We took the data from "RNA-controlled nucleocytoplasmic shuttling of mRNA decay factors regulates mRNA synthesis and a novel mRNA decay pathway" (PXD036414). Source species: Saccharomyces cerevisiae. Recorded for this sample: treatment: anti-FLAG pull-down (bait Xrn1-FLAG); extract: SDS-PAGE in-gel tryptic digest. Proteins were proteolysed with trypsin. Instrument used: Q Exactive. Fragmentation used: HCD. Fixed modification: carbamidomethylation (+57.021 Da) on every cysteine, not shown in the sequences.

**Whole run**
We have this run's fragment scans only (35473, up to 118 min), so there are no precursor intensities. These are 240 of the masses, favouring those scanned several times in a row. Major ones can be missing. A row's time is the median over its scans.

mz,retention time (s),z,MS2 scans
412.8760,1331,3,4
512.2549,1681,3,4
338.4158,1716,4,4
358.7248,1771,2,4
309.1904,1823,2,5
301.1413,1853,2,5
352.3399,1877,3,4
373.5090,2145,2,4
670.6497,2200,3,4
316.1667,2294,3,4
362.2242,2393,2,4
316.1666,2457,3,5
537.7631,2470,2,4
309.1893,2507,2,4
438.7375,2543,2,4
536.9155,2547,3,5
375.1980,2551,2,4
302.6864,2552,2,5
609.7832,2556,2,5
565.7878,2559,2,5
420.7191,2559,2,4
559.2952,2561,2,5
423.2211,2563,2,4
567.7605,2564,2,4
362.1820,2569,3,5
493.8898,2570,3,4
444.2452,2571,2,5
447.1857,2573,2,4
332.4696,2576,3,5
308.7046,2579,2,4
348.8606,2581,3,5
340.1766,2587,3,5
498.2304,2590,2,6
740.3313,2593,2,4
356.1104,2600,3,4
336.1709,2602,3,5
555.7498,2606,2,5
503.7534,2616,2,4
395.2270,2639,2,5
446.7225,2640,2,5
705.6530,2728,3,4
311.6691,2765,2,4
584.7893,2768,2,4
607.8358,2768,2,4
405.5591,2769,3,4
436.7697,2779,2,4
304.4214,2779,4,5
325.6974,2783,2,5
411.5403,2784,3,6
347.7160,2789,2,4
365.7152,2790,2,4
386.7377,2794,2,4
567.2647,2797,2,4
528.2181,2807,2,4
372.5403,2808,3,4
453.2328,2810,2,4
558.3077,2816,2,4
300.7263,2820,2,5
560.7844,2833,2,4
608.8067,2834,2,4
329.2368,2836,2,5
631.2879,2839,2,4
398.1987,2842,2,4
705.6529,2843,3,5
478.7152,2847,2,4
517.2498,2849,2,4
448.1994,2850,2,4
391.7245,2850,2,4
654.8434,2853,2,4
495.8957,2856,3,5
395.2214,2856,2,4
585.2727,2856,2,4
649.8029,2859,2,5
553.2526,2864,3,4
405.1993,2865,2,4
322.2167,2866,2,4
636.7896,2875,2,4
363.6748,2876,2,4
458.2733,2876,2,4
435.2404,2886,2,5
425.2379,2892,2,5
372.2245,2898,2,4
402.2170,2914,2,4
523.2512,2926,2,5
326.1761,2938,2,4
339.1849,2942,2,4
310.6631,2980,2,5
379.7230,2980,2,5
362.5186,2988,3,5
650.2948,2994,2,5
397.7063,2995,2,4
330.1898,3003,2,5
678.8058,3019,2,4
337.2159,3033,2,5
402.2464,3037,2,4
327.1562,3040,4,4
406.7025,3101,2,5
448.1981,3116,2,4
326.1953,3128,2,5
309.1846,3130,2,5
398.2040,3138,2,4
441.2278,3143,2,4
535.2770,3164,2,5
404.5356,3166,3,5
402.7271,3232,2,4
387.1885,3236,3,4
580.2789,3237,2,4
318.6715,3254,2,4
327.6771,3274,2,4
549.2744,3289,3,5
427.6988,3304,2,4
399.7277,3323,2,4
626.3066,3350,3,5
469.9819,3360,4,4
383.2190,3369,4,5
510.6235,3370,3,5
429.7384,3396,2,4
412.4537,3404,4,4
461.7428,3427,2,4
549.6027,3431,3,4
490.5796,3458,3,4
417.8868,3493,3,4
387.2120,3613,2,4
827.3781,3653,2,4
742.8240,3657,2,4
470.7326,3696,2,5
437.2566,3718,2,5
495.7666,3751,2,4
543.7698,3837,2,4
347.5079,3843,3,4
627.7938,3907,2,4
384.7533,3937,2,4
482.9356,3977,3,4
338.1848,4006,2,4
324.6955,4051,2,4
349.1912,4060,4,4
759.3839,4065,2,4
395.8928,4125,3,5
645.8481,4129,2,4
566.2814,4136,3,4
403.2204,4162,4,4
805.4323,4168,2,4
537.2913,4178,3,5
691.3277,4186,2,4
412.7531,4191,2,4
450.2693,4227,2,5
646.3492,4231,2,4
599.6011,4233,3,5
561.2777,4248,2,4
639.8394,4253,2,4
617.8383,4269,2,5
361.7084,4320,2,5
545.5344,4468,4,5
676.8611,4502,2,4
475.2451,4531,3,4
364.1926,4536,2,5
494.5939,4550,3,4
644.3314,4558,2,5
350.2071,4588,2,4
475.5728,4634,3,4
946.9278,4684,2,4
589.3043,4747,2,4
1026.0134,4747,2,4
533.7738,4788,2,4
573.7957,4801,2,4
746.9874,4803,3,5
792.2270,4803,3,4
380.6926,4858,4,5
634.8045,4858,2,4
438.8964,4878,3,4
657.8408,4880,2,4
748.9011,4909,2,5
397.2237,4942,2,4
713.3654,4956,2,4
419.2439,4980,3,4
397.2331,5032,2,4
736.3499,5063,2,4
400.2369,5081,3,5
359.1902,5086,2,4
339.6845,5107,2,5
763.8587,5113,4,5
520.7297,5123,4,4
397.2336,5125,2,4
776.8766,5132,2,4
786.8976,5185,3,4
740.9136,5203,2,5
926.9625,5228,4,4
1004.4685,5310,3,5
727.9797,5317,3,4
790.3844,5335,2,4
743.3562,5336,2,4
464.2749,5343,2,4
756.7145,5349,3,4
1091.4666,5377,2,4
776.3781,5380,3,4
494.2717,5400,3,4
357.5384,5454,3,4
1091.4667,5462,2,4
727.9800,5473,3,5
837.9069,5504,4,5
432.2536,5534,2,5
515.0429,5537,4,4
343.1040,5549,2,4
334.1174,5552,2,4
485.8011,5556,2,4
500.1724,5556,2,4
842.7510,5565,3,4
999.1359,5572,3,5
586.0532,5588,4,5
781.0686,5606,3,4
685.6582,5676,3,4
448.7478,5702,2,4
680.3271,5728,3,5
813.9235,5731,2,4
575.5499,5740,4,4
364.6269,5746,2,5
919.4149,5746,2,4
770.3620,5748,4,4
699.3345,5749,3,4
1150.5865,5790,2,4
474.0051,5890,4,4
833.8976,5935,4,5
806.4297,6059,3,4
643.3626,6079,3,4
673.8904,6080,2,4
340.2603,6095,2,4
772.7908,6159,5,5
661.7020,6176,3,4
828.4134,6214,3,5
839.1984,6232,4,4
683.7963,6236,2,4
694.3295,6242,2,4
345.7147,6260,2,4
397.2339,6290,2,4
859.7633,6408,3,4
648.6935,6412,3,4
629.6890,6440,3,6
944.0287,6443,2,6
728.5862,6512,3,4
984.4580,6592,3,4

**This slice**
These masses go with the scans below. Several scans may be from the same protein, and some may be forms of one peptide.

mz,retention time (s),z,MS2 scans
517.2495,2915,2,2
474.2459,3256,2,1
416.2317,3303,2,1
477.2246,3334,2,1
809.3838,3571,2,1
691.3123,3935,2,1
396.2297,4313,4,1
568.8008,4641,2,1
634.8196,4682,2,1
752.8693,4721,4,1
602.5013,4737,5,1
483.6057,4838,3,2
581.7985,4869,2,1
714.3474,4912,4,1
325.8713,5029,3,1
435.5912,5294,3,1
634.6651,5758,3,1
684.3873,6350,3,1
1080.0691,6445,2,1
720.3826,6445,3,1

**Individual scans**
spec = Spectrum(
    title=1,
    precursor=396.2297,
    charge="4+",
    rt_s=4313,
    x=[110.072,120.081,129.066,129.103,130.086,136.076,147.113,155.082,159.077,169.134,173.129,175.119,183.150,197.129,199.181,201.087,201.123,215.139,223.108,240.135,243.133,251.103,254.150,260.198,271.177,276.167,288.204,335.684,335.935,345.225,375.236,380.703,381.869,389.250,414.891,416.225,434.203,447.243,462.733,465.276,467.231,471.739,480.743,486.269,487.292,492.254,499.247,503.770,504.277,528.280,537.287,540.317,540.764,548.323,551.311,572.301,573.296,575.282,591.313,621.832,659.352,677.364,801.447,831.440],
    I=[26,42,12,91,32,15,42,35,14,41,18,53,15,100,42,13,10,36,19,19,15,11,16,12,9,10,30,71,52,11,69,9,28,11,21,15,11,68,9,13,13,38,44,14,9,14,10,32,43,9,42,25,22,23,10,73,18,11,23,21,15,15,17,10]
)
Best match: EKPNALKPLSESLR (99%)
Annotation:
175.119 → y(1)
240.135 → b(2)-H2O
271.177 → y(2)-NH3
288.204 → y(2)
375.236 → y(3)
465.276 → y(8)++
486.269 → y(4)-H2O
487.292 → b(9)-H2O++
504.277 → y(4)
573.296 → y(5)-H2O
591.313 → y(5)
801.447 → y(7)

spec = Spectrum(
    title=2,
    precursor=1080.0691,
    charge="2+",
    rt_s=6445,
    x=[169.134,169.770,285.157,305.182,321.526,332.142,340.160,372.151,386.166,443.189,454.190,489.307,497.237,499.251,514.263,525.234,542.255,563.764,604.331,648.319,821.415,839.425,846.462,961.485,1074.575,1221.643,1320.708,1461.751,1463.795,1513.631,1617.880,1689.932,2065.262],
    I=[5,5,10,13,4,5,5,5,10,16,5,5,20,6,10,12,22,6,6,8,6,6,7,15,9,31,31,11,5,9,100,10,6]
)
Best match: VAGENAPSIVFIDEIDAIGTK (90%)
Annotation:
305.182 → y(3)
372.151 → int AGEN
454.190 → b(5)-NH3
489.307 → y(5)
514.263 → a(6)
525.234 → b(6)-NH3
542.255 → b(6)
604.331 → y(6)
821.415 → b(9)-H2O
839.425 → b(9)
846.462 → y(8)
961.485 → y(9)
1074.575 → y(10)
1221.643 → y(11)
1320.708 → y(12)
1617.880 → y(15)

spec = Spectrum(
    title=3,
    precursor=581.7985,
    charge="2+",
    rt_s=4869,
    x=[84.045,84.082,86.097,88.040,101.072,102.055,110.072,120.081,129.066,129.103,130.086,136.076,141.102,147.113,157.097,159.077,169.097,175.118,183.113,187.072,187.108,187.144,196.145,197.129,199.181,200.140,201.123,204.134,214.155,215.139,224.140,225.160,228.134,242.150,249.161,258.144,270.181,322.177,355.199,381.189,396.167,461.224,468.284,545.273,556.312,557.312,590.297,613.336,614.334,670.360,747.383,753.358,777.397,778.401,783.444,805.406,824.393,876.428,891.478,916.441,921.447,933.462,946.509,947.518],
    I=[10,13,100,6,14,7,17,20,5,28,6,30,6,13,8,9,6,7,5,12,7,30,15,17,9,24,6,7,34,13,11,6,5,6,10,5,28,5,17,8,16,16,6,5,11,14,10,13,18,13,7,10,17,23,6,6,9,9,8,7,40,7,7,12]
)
Best match: QLPAYWEQK (99%)
Annotation:
84.045 → imm(E-H2O)
84.082 → imm(K-NH3)
86.097 → imm(L/I)
101.072 → a(1)
102.055 → imm(E)
129.103 → y(1)-H2O
130.086 → y(1)-NH3
136.076 → imm(Y)
147.113 → y(1)
214.155 → a(2)
224.140 → b(2)-H2O
242.150 → b(2)
258.144 → y(2)-NH3
322.177 → b(3)-NH3
461.224 → y(7)++
590.297 → y(4)
753.358 → y(5)
824.393 → y(6)
921.447 → y(7)

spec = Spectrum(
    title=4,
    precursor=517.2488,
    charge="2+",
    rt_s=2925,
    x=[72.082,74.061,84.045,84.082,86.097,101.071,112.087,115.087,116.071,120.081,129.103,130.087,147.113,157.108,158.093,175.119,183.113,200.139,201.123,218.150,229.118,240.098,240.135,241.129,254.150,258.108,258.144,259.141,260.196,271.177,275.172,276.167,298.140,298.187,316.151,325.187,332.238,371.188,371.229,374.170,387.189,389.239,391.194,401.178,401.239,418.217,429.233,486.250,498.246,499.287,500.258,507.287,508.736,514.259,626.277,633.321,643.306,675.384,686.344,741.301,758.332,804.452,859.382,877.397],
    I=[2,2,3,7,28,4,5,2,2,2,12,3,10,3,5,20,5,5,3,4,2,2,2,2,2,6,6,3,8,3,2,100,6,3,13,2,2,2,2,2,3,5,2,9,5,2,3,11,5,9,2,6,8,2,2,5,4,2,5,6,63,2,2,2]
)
Best match: REDLEDTR (99%)
Annotation:
74.061 → imm(T)
84.045 → imm(E-H2O)
86.097 → imm(L/I)
112.087 → imm(R-NH3)
157.108 → y(1)-H2O
158.093 → y(1)-NH3
175.119 → y(1)
201.123 → int DL-CO
229.118 → int DL
259.141 → y(2)-NH3
276.167 → y(2)
374.170 → y(3)-NH3
391.194 → y(3)
401.178 → b(3)
508.736 → precursor-NH3++
514.259 → b(4)
626.277 → b(5)-NH3
633.321 → y(5)
643.306 → b(5)
741.301 → b(6)-NH3
758.332 → b(6)
859.382 → b(7)
877.397 → y(7)

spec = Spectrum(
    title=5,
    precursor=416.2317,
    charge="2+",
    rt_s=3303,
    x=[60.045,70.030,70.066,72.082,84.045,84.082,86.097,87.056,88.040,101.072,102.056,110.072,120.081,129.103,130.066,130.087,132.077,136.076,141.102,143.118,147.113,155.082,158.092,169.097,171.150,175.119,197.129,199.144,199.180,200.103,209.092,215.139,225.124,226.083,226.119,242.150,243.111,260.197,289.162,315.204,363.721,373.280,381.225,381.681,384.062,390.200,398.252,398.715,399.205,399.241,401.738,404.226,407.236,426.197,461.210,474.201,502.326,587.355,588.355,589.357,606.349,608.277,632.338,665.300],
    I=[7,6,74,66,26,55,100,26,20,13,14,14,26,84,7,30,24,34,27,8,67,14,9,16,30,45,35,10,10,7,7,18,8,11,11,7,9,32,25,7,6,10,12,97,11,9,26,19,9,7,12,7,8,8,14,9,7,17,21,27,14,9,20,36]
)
Best match: NQSEILK (99%)
Annotation:
60.045 → imm(S)
84.045 → imm(E-H2O)
84.082 → imm(K-NH3)
86.097 → imm(L/I)
87.056 → a(1)
101.072 → imm(Q)
102.056 → imm(E)
129.103 → y(1)-H2O
130.087 → y(1)-NH3
147.113 → y(1)
226.083 → b(2)-NH3
243.111 → b(2)
260.197 → y(2)
373.280 → y(3)
502.326 → y(4)
589.357 → y(5)
Apparently also in the isolation window: APGFGDNR, charge 2, m/z 417.20; its peaks: b(2) 169.097, y(1) 175.119, b(3) 226.119, y(2) 289.162, y(4) 461.210, y(5) 608.277, y(6) 665.300

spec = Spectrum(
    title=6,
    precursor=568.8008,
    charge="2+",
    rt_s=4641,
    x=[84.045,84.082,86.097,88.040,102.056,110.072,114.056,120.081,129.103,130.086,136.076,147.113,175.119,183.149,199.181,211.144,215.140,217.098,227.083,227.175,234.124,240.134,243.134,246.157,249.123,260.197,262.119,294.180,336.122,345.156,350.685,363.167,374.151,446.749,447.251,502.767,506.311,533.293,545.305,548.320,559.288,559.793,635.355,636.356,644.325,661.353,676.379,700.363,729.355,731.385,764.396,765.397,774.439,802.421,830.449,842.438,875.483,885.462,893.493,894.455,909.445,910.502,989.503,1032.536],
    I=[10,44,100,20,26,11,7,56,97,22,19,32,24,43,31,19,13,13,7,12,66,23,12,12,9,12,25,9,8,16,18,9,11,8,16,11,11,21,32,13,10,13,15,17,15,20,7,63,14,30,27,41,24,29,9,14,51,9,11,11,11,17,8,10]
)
Best match: NFTIQGSEIK (99%)
Annotation:
84.045 → imm(E-H2O)
84.082 → imm(K-NH3)
86.097 → imm(L/I)
102.056 → imm(E)
120.081 → imm(F)
129.103 → y(1)-H2O
130.086 → y(1)-NH3
147.113 → y(1)
234.124 → a(2)
260.197 → y(2)
262.119 → b(2)
345.156 → b(3)-H2O
363.167 → b(3)
533.293 → y(5)
559.793 → precursor-H2O++
644.325 → y(6)-NH3
661.353 → y(6)
774.439 → y(7)
875.483 → y(8)

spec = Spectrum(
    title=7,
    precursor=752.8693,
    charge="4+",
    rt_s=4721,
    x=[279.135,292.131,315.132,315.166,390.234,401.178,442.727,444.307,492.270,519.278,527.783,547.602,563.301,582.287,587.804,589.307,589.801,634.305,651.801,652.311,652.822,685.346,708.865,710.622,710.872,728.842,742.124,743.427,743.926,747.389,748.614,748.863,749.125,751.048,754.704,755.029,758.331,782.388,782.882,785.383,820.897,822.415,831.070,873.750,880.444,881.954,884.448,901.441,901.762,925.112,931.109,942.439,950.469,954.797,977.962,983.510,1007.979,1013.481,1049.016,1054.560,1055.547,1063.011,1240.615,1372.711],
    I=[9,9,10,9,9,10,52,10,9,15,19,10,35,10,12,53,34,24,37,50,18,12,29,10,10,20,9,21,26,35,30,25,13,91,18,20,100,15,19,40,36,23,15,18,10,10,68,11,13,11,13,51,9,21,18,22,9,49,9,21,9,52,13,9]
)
Best match: REDLEDTRGTEPGLAQDAAVHIDETAAK (99%)
Annotation:
315.132 → int AQD
390.234 → y(4)
401.178 → b(3)
442.727 → y(8)++
519.278 → y(5)
527.783 → y(10)++
547.602 → b(15)+++
563.301 → y(11)++
582.287 → int PGLAQD
634.305 → y(6)
651.801 → b(11)++
652.311 → b(18)+++
728.842 → b(13)++
747.389 → y(7)
748.614 → precursor-NH3++++
748.863 → precursor-NH3++++ 13C
751.048 → y(22)+++
754.704 → b(21)+++
758.331 → b(6)
785.383 → b(14)++
820.897 → b(15)++
873.750 → b(24)+++
884.448 → y(8)
931.109 → b(26)+++
942.439 → b(17)++
954.797 → b(27)+++
977.962 → b(18)++
983.510 → y(9)
1013.481 → b(19)++
1054.560 → y(10)
1063.011 → b(20)++
1240.615 → y(12)

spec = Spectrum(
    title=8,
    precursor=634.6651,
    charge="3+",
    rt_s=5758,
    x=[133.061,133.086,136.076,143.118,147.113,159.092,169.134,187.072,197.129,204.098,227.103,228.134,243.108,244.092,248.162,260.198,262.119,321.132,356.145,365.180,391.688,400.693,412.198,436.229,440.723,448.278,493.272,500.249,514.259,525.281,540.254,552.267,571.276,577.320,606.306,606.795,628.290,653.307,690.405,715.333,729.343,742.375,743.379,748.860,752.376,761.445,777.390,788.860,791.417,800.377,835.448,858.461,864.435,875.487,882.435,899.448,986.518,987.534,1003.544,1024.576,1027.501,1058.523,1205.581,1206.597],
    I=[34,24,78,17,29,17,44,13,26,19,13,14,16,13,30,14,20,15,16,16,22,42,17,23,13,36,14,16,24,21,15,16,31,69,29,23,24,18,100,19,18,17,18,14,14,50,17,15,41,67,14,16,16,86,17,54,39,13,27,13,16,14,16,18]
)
Best match: FPM(+15.99)HVTAVQNAIESITK (99%)
Annotation:
147.113 → y(1)
228.134 → int VQ
243.108 → int QN
248.162 → y(2)
365.180 → b(6)++
391.688 → b(7)-H2O++
400.693 → b(7)++
448.278 → y(4)
493.272 → y(9)-H2O++
514.259 → b(9)++
571.276 → b(10)++
577.320 → y(5)
606.795 → b(11)++
628.290 → b(5)
653.307 → int PM(+15.99)HVTA
690.405 → y(6)
729.343 → b(6)
761.445 → y(7)
800.377 → b(7)
835.448 → b(8)-CH4SO
858.461 → y(8)-NH3
875.487 → y(8)
899.448 → b(8)
986.518 → y(9)-NH3
1003.544 → y(9)
1027.501 → b(9)

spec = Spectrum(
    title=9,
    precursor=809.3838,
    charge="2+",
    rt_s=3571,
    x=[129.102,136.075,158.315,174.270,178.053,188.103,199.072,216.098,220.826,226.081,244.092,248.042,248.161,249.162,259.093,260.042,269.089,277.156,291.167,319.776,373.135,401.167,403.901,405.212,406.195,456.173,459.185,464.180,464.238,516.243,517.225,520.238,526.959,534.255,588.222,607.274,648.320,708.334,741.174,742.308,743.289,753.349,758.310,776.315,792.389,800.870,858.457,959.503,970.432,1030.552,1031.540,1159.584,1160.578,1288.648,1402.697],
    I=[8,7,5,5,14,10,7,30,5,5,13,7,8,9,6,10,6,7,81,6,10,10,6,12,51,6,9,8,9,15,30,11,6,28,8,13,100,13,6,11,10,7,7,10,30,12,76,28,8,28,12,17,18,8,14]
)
Best match: NTNEEATPIPSSETK (99%)
Annotation:
129.102 → y(1)-H2O
188.103 → a(2)
199.072 → b(2)-NH3
216.098 → b(2)
226.081 → int NE-H2O
244.092 → int NE
248.161 → y(2)
259.093 → int EE
373.135 → int NEE
401.167 → int PSSE
459.185 → b(4)
464.238 → y(4)
588.222 → b(5)
648.320 → y(6)
742.308 → b(7)-H2O
743.289 → b(7)-NH3
800.870 → precursor-NH3++
858.457 → y(8)
959.503 → y(9)
970.432 → b(9)
1030.552 → y(10)
1159.584 → y(11)
1160.578 → y(11) 13C
1288.648 → y(12)
1402.697 → y(13)

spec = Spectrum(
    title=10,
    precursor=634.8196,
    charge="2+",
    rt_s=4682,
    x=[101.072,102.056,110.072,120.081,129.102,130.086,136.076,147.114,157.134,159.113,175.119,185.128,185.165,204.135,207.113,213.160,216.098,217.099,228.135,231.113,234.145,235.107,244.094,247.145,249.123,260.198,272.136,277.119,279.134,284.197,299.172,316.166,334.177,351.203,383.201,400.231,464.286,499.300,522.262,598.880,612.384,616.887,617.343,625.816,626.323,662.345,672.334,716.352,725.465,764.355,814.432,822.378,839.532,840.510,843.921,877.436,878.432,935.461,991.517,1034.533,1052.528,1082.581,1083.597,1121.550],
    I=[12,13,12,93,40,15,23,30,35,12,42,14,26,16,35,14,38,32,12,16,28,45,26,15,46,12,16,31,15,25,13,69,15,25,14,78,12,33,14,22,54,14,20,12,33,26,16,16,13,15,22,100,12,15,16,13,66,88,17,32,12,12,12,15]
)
Best match: FSVLCNSNISK (99%)
Annotation:
120.081 → imm(F)
129.102 → y(1)-H2O
130.086 → y(1)-NH3
147.114 → y(1)
207.113 → a(2)
217.099 → b(2)-H2O
234.145 → y(2)
235.107 → b(2)
316.166 → b(3)-H2O
334.177 → b(3)
625.816 → precursor-H2O++
662.345 → y(6)
822.378 → y(7)
935.461 → y(8)
1034.533 → y(9)
1121.550 → y(10)

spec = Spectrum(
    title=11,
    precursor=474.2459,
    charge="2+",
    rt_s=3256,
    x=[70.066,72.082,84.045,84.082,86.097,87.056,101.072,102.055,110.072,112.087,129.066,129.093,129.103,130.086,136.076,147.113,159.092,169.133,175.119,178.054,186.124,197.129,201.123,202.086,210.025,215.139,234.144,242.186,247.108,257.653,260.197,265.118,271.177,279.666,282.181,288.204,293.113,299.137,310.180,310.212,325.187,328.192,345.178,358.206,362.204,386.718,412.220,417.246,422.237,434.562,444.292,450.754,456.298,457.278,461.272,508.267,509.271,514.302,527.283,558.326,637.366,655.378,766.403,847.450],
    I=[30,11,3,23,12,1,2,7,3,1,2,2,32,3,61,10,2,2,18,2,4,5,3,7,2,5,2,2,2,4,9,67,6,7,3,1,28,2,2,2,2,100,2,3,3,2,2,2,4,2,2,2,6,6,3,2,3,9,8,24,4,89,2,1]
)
Best match: YEPPVQSK (99%)
Annotation:
70.066 → imm(P)
72.082 → imm(V)
84.045 → imm(E-H2O)
84.082 → imm(K-NH3)
101.072 → imm(Q)
102.055 → imm(E)
129.103 → y(1)-H2O
130.086 → y(1)-NH3
136.076 → imm(Y)
147.113 → y(1)
169.133 → int PV-CO
197.129 → int PV
234.144 → y(2)
265.118 → a(2)
279.666 → y(5)++
293.113 → b(2)
325.187 → int PVQ
328.192 → y(6)++
345.178 → y(3)-NH3
362.204 → y(3)
412.220 → int PVQS
422.237 → int PPVQ
461.272 → y(4)
509.271 → int PPVQS
558.326 → y(5)
637.366 → y(6)-H2O
655.378 → y(6)
766.403 → y(7)-H2O

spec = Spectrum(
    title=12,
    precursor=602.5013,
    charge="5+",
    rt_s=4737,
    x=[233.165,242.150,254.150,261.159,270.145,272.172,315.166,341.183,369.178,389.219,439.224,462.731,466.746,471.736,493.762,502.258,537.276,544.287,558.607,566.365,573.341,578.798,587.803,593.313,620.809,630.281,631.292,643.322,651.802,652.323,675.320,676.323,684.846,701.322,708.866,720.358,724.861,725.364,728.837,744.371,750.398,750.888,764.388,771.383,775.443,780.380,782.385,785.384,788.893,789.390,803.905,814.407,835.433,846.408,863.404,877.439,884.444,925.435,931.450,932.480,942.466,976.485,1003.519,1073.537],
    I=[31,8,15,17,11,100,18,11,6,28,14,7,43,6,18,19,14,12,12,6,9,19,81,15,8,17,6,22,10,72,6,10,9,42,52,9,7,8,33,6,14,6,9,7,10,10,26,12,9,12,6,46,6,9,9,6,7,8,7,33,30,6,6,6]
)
Same neutral mass as scan 7, in a different charge state and at about the same time. Recurring here: that scan's b(11)++, b(13)++, b(14)++ and y(8).
Best match: REDLEDTRGTEPGLAQDAAVHIDETAAK (90%)
Annotation:
502.258 → y(5)-NH3
537.276 → y(16)+++
620.809 → y(12)++
651.802 → b(11)++
676.323 → y(13)-NH3++
684.846 → y(13)++
720.358 → y(14)++
728.837 → b(13)++
785.384 → b(14)++
789.390 → y(23)+++
884.444 → y(8)

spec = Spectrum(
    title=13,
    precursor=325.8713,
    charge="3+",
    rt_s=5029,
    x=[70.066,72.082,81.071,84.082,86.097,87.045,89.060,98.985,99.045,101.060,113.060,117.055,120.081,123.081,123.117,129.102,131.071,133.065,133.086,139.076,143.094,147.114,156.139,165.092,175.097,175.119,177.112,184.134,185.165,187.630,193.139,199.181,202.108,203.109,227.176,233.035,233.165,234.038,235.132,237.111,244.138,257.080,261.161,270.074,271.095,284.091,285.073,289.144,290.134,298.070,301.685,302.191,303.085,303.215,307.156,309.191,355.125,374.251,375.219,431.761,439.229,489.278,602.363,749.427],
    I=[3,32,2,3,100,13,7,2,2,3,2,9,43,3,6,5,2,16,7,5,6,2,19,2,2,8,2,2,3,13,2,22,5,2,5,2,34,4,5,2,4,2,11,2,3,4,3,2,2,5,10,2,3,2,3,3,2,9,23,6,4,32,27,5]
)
Best match: LLFLDAKR (99%)
Annotation:
84.082 → imm(K-NH3)
86.097 → imm(L/I)
120.081 → imm(F)
175.119 → y(1)
187.630 → y(3)++
199.181 → a(2)
227.176 → b(2)
233.165 → int LF-CO
261.161 → int LF
301.685 → y(5)++
303.215 → y(2)
375.219 → y(6)++
431.761 → y(7)++
489.278 → y(4)
749.427 → y(6)

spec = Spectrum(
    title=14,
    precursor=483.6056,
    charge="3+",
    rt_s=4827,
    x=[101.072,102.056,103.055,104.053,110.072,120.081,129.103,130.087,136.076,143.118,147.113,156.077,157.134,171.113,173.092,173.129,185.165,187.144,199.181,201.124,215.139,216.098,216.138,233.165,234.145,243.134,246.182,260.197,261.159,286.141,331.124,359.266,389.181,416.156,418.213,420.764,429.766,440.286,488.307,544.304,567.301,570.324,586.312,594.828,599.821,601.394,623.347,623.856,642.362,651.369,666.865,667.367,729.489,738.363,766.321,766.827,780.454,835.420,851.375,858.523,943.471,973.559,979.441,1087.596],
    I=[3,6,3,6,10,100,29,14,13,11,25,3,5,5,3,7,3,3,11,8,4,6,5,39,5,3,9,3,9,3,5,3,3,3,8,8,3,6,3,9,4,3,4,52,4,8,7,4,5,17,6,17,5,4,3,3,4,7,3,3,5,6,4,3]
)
Best match: FLTNDEKLEIVK (99%)
Annotation:
102.056 → imm(E)
120.081 → imm(F)
129.103 → y(1)-H2O
130.087 → y(1)-NH3
147.113 → y(1)
187.144 → int LT-CO
215.139 → int LT
216.098 → int TN
233.165 → a(2)
243.134 → int LE
246.182 → y(2)
261.159 → b(2)
331.124 → int TND
359.266 → y(3)
420.764 → y(7)-H2O++
429.766 → y(7)++
488.307 → y(4)
544.304 → y(9)++
586.312 → y(10)-NH3++
594.828 → y(10)++
601.394 → y(5)
642.362 → y(11)-H2O++
651.369 → y(11)++
729.489 → y(6)
858.523 → y(7)
973.559 → y(8)
1087.596 → y(9)

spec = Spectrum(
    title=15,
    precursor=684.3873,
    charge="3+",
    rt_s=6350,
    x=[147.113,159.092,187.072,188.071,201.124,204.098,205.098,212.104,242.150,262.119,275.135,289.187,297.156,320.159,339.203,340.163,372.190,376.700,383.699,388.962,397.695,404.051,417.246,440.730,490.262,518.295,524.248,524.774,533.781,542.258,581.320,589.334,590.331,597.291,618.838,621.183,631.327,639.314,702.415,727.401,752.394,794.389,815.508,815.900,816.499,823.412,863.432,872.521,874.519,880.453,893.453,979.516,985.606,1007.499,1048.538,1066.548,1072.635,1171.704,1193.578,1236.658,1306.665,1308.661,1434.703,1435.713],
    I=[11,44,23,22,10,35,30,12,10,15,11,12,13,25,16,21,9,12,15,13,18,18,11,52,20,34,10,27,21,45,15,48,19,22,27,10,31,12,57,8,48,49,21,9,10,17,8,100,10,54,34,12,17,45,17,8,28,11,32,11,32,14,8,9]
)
Best match: TPSNAAPIQVSLGILATQAAK (50%); PTSNAAPIQVSLGILATQAAK (45%)
The order of two neighbouring residues is in doubt.
Annotation, assuming the first:
147.113 → y(1)
201.124 → y(2)-NH3
242.150 → int IQ
289.187 → y(3)
339.203 → int PIQ
372.190 → int ATQA
417.246 → y(4)
518.295 → y(5)
524.248 → b(6)-H2O
542.258 → b(6)
589.334 → y(6)
639.314 → b(7)
702.415 → y(7)
752.394 → b(8)
863.432 → b(9)-NH3
872.521 → y(9)
880.453 → b(9)
979.516 → b(10)
985.606 → y(10)
1048.538 → b(11)-H2O
1066.548 → b(11)
1072.635 → y(11)
1171.704 → y(12)
1236.658 → b(13)

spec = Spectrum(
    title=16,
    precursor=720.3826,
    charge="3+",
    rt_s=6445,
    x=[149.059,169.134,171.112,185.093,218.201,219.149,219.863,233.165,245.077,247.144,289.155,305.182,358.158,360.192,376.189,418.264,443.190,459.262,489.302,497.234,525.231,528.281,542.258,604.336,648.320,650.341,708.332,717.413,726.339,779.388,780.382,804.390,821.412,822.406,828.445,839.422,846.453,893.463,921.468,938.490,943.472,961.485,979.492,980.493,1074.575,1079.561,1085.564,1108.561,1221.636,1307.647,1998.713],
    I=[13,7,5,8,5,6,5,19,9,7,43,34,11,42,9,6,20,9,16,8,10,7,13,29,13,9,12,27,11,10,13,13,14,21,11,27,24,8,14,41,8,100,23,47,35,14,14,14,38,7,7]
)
The same neutral mass as scan 2, in a different charge state and at about the same time. Shared peaks include that scan's b(9), y(3), y(5), y(6), y(8), y(9), y(10) and y(11).
Best match: VAGENAPSIVFIDEIDAIGTK (99%)
Annotation:
171.112 → b(2)
185.093 → int PS
219.149 → int VF-CO
245.077 → int DE
247.144 → int VF
305.182 → y(3)
358.158 → int IDE
418.264 → y(4)
489.302 → y(5)
525.231 → b(6)-NH3
542.258 → b(6)
604.336 → y(6)
708.332 → b(8)-H2O
717.413 → y(7)
726.339 → b(8)
821.412 → b(9)-H2O
822.406 → b(9)-NH3
828.445 → y(8)-H2O
839.422 → b(9)
846.453 → y(8)
893.463 → y(17)-NH3++
921.468 → b(10)-NH3
938.490 → b(10)
943.472 → y(9)-H2O
961.485 → y(9)
1074.575 → y(10)
1085.564 → b(11)
1221.636 → y(11)

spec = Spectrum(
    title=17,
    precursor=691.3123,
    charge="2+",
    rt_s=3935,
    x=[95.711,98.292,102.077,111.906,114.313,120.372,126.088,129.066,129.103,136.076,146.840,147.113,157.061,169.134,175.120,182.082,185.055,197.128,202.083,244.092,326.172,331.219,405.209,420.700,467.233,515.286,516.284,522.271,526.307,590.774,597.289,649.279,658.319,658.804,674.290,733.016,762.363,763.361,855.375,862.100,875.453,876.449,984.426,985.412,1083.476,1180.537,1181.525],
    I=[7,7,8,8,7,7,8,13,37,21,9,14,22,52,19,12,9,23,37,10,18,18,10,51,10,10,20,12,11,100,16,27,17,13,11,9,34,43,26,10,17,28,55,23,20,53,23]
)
Best match: SNPVEEEAEYSK (99%)
Annotation:
129.103 → y(1)-H2O
136.076 → imm(Y)
147.113 → y(1)
185.055 → b(2)-NH3
202.083 → b(2)
326.172 → int PVE
590.774 → y(10)++
597.289 → y(5)
855.375 → y(7)
984.426 → y(8)
985.412 → b(9)
1083.476 → y(9)
1180.537 → y(10)

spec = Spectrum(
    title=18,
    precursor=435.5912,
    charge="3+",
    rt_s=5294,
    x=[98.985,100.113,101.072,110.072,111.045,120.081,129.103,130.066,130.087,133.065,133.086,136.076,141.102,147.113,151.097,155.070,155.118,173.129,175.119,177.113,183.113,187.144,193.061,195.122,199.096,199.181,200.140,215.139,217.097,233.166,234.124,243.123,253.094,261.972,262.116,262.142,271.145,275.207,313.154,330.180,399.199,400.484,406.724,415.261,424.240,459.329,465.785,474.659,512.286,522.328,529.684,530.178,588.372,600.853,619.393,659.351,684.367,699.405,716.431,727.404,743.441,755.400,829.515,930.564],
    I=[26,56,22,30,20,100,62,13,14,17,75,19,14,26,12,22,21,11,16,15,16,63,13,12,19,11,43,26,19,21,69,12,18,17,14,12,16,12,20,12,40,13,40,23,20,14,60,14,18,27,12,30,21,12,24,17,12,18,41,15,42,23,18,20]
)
Best match: NFITIQEALKK (99%)
Annotation:
101.072 → imm(Q)
120.081 → imm(F)
129.103 → y(1)-H2O
130.087 → y(1)-NH3
147.113 → y(1)
234.124 → a(2)
262.116 → b(2)
275.207 → y(2)
415.261 → y(7)++
459.329 → y(4)
465.785 → y(8)++
522.328 → y(9)++
588.372 → y(5)
699.405 → y(6)-NH3
716.431 → y(6)
829.515 → y(7)
930.564 → y(8)

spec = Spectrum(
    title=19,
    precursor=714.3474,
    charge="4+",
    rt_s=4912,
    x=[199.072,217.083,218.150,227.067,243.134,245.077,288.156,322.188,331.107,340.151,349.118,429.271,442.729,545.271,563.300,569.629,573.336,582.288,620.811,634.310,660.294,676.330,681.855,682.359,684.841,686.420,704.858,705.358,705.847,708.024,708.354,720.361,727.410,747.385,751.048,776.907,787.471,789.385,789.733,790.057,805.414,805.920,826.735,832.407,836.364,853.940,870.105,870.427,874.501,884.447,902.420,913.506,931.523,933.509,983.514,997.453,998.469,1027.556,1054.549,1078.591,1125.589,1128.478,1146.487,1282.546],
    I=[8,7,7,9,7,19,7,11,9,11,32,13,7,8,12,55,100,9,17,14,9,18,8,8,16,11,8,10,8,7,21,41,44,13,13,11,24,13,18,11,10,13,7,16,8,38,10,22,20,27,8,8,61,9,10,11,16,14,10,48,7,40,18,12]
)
Best match: EDLEDTRGTEPGLAQDAAVHIDETAAK via the M+2 peak (99%)
Annotation:
217.083 → a(2)
218.150 → y(2)
227.067 → b(2)-H2O
243.134 → int LE
245.077 → b(2)
340.151 → b(3)-H2O
442.729 → y(8)++
563.300 → y(11)++
569.629 → y(17)+++
582.288 → int PGLAQD
620.811 → y(12)++
634.310 → y(6)
676.330 → y(13)-NH3++
684.841 → y(13)++
720.361 → y(14)++
747.385 → y(7)
751.048 → y(22)+++
776.907 → y(15)++
789.385 → y(23)+++
805.414 → y(16)++
805.920 → y(16)++ 13C
832.407 → y(24)+++
853.940 → y(17)++
870.105 → y(25)+++
884.447 → y(8)
983.514 → y(9)
1054.549 → y(10)
1125.589 → y(11)
1128.478 → b(10)-H2O
1146.487 → b(10)
1282.546 → b(12)-H2O

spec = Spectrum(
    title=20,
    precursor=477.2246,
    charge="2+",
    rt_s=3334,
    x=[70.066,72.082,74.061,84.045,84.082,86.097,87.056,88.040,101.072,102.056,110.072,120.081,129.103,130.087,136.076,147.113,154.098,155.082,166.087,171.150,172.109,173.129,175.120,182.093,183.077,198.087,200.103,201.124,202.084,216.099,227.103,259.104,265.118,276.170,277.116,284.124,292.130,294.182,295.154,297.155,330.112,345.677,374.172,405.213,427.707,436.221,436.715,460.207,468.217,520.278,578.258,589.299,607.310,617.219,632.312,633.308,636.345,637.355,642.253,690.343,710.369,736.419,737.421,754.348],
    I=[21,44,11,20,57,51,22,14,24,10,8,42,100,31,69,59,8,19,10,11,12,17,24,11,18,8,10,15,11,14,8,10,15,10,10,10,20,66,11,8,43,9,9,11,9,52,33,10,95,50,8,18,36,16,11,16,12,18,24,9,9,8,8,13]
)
Best match: QAM(+15.99)SPEFK (99%)
Annotation:
70.066 → imm(P)
84.045 → imm(E-H2O)
84.082 → imm(K-NH3)
101.072 → a(1)
102.056 → imm(E)
120.081 → imm(F)
129.103 → y(1)-H2O
130.087 → y(1)-NH3
147.113 → y(1)
172.109 → a(2)
182.093 → b(2)-H2O
183.077 → b(2)-NH3
200.103 → b(2)
227.103 → int PE
276.170 → y(2)-H2O
294.182 → y(2)
295.154 → y(5)-H2O++
330.112 → b(3)-NH3
374.172 → int PEF
405.213 → y(3)-H2O
468.217 → precursor-H2O++
520.278 → y(4)
589.299 → y(5)-H2O
607.310 → y(5)
642.253 → b(6)-H2O
690.343 → y(6)-CH4SO
754.348 → y(6)

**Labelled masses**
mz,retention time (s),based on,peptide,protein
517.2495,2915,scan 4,REDLEDTR,GBP2
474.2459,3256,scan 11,YEPPVQSK,RPT2
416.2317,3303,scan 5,NQSEILK,NOC3
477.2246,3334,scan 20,QAM(+15.99)SPEFK,SHM1
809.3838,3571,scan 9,NTNEEATPIPSSETK,RRP6
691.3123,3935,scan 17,SNPVEEEAEYSK,TRS120
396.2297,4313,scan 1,EKPNALKPLSESLR,RRP6
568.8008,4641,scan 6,NFTIQGSEIK,YNL247W
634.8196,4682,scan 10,FSVLCNSNISK,RRP6
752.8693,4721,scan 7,REDLEDTRGTEPGLAQDAAVHIDETAAK,GBP2
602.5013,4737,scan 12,REDLEDTRGTEPGLAQDAAVHIDETAAK,GBP2
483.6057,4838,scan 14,FLTNDEKLEIVK,YNL247W
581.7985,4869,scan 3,QLPAYWEQK,YNL247W
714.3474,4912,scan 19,EDLEDTRGTEPGLAQDAAVHIDETAAK via the M+2 peak,GBP2
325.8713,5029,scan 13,LLFLDAKR,RVB1
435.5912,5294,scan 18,NFITIQEALKK,YNL247W
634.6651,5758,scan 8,FPM(+15.99)HVTAVQNAIESITK,YNL247W
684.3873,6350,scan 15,TPSNAAPIQVSLGILATQAAK (uncertain),"NOC3, if the peptide is right"
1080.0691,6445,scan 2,VAGENAPSIVFIDEIDAIGTK,RPT2
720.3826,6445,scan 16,VAGENAPSIVFIDEIDAIGTK,RPT2

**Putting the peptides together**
- Scans 1, 9 and 10: 3 peptides of Exosome complex exonuclease RRP6 (RRP6, Q12149). These scans cover residues 154-167, 514-528 and 549-559 of its 733 residues.
- Scans 2, 11 and 16: 2 peptides of 26S proteasome regulatory subunit 4 homolog (RPT2, P40327). These scans cover residues 23-30 and 270-290 of its 437 residues.
- Scans 3, 6, 8, 14 and 18: 5 peptides of Cysteine--tRNA ligase (YNL247W, P53852). These scans cover residues 150-159, 183-199, 236-244, 434-444 and 663-674 of its 767 residues.
- Scans 4, 7, 12 and 19: 3 peptides of Serine/arginine (SR)-type shuttling mRNA binding protein GBP2 (GBP2, P25555). These scans cover residues 309-336 of its 427 residues.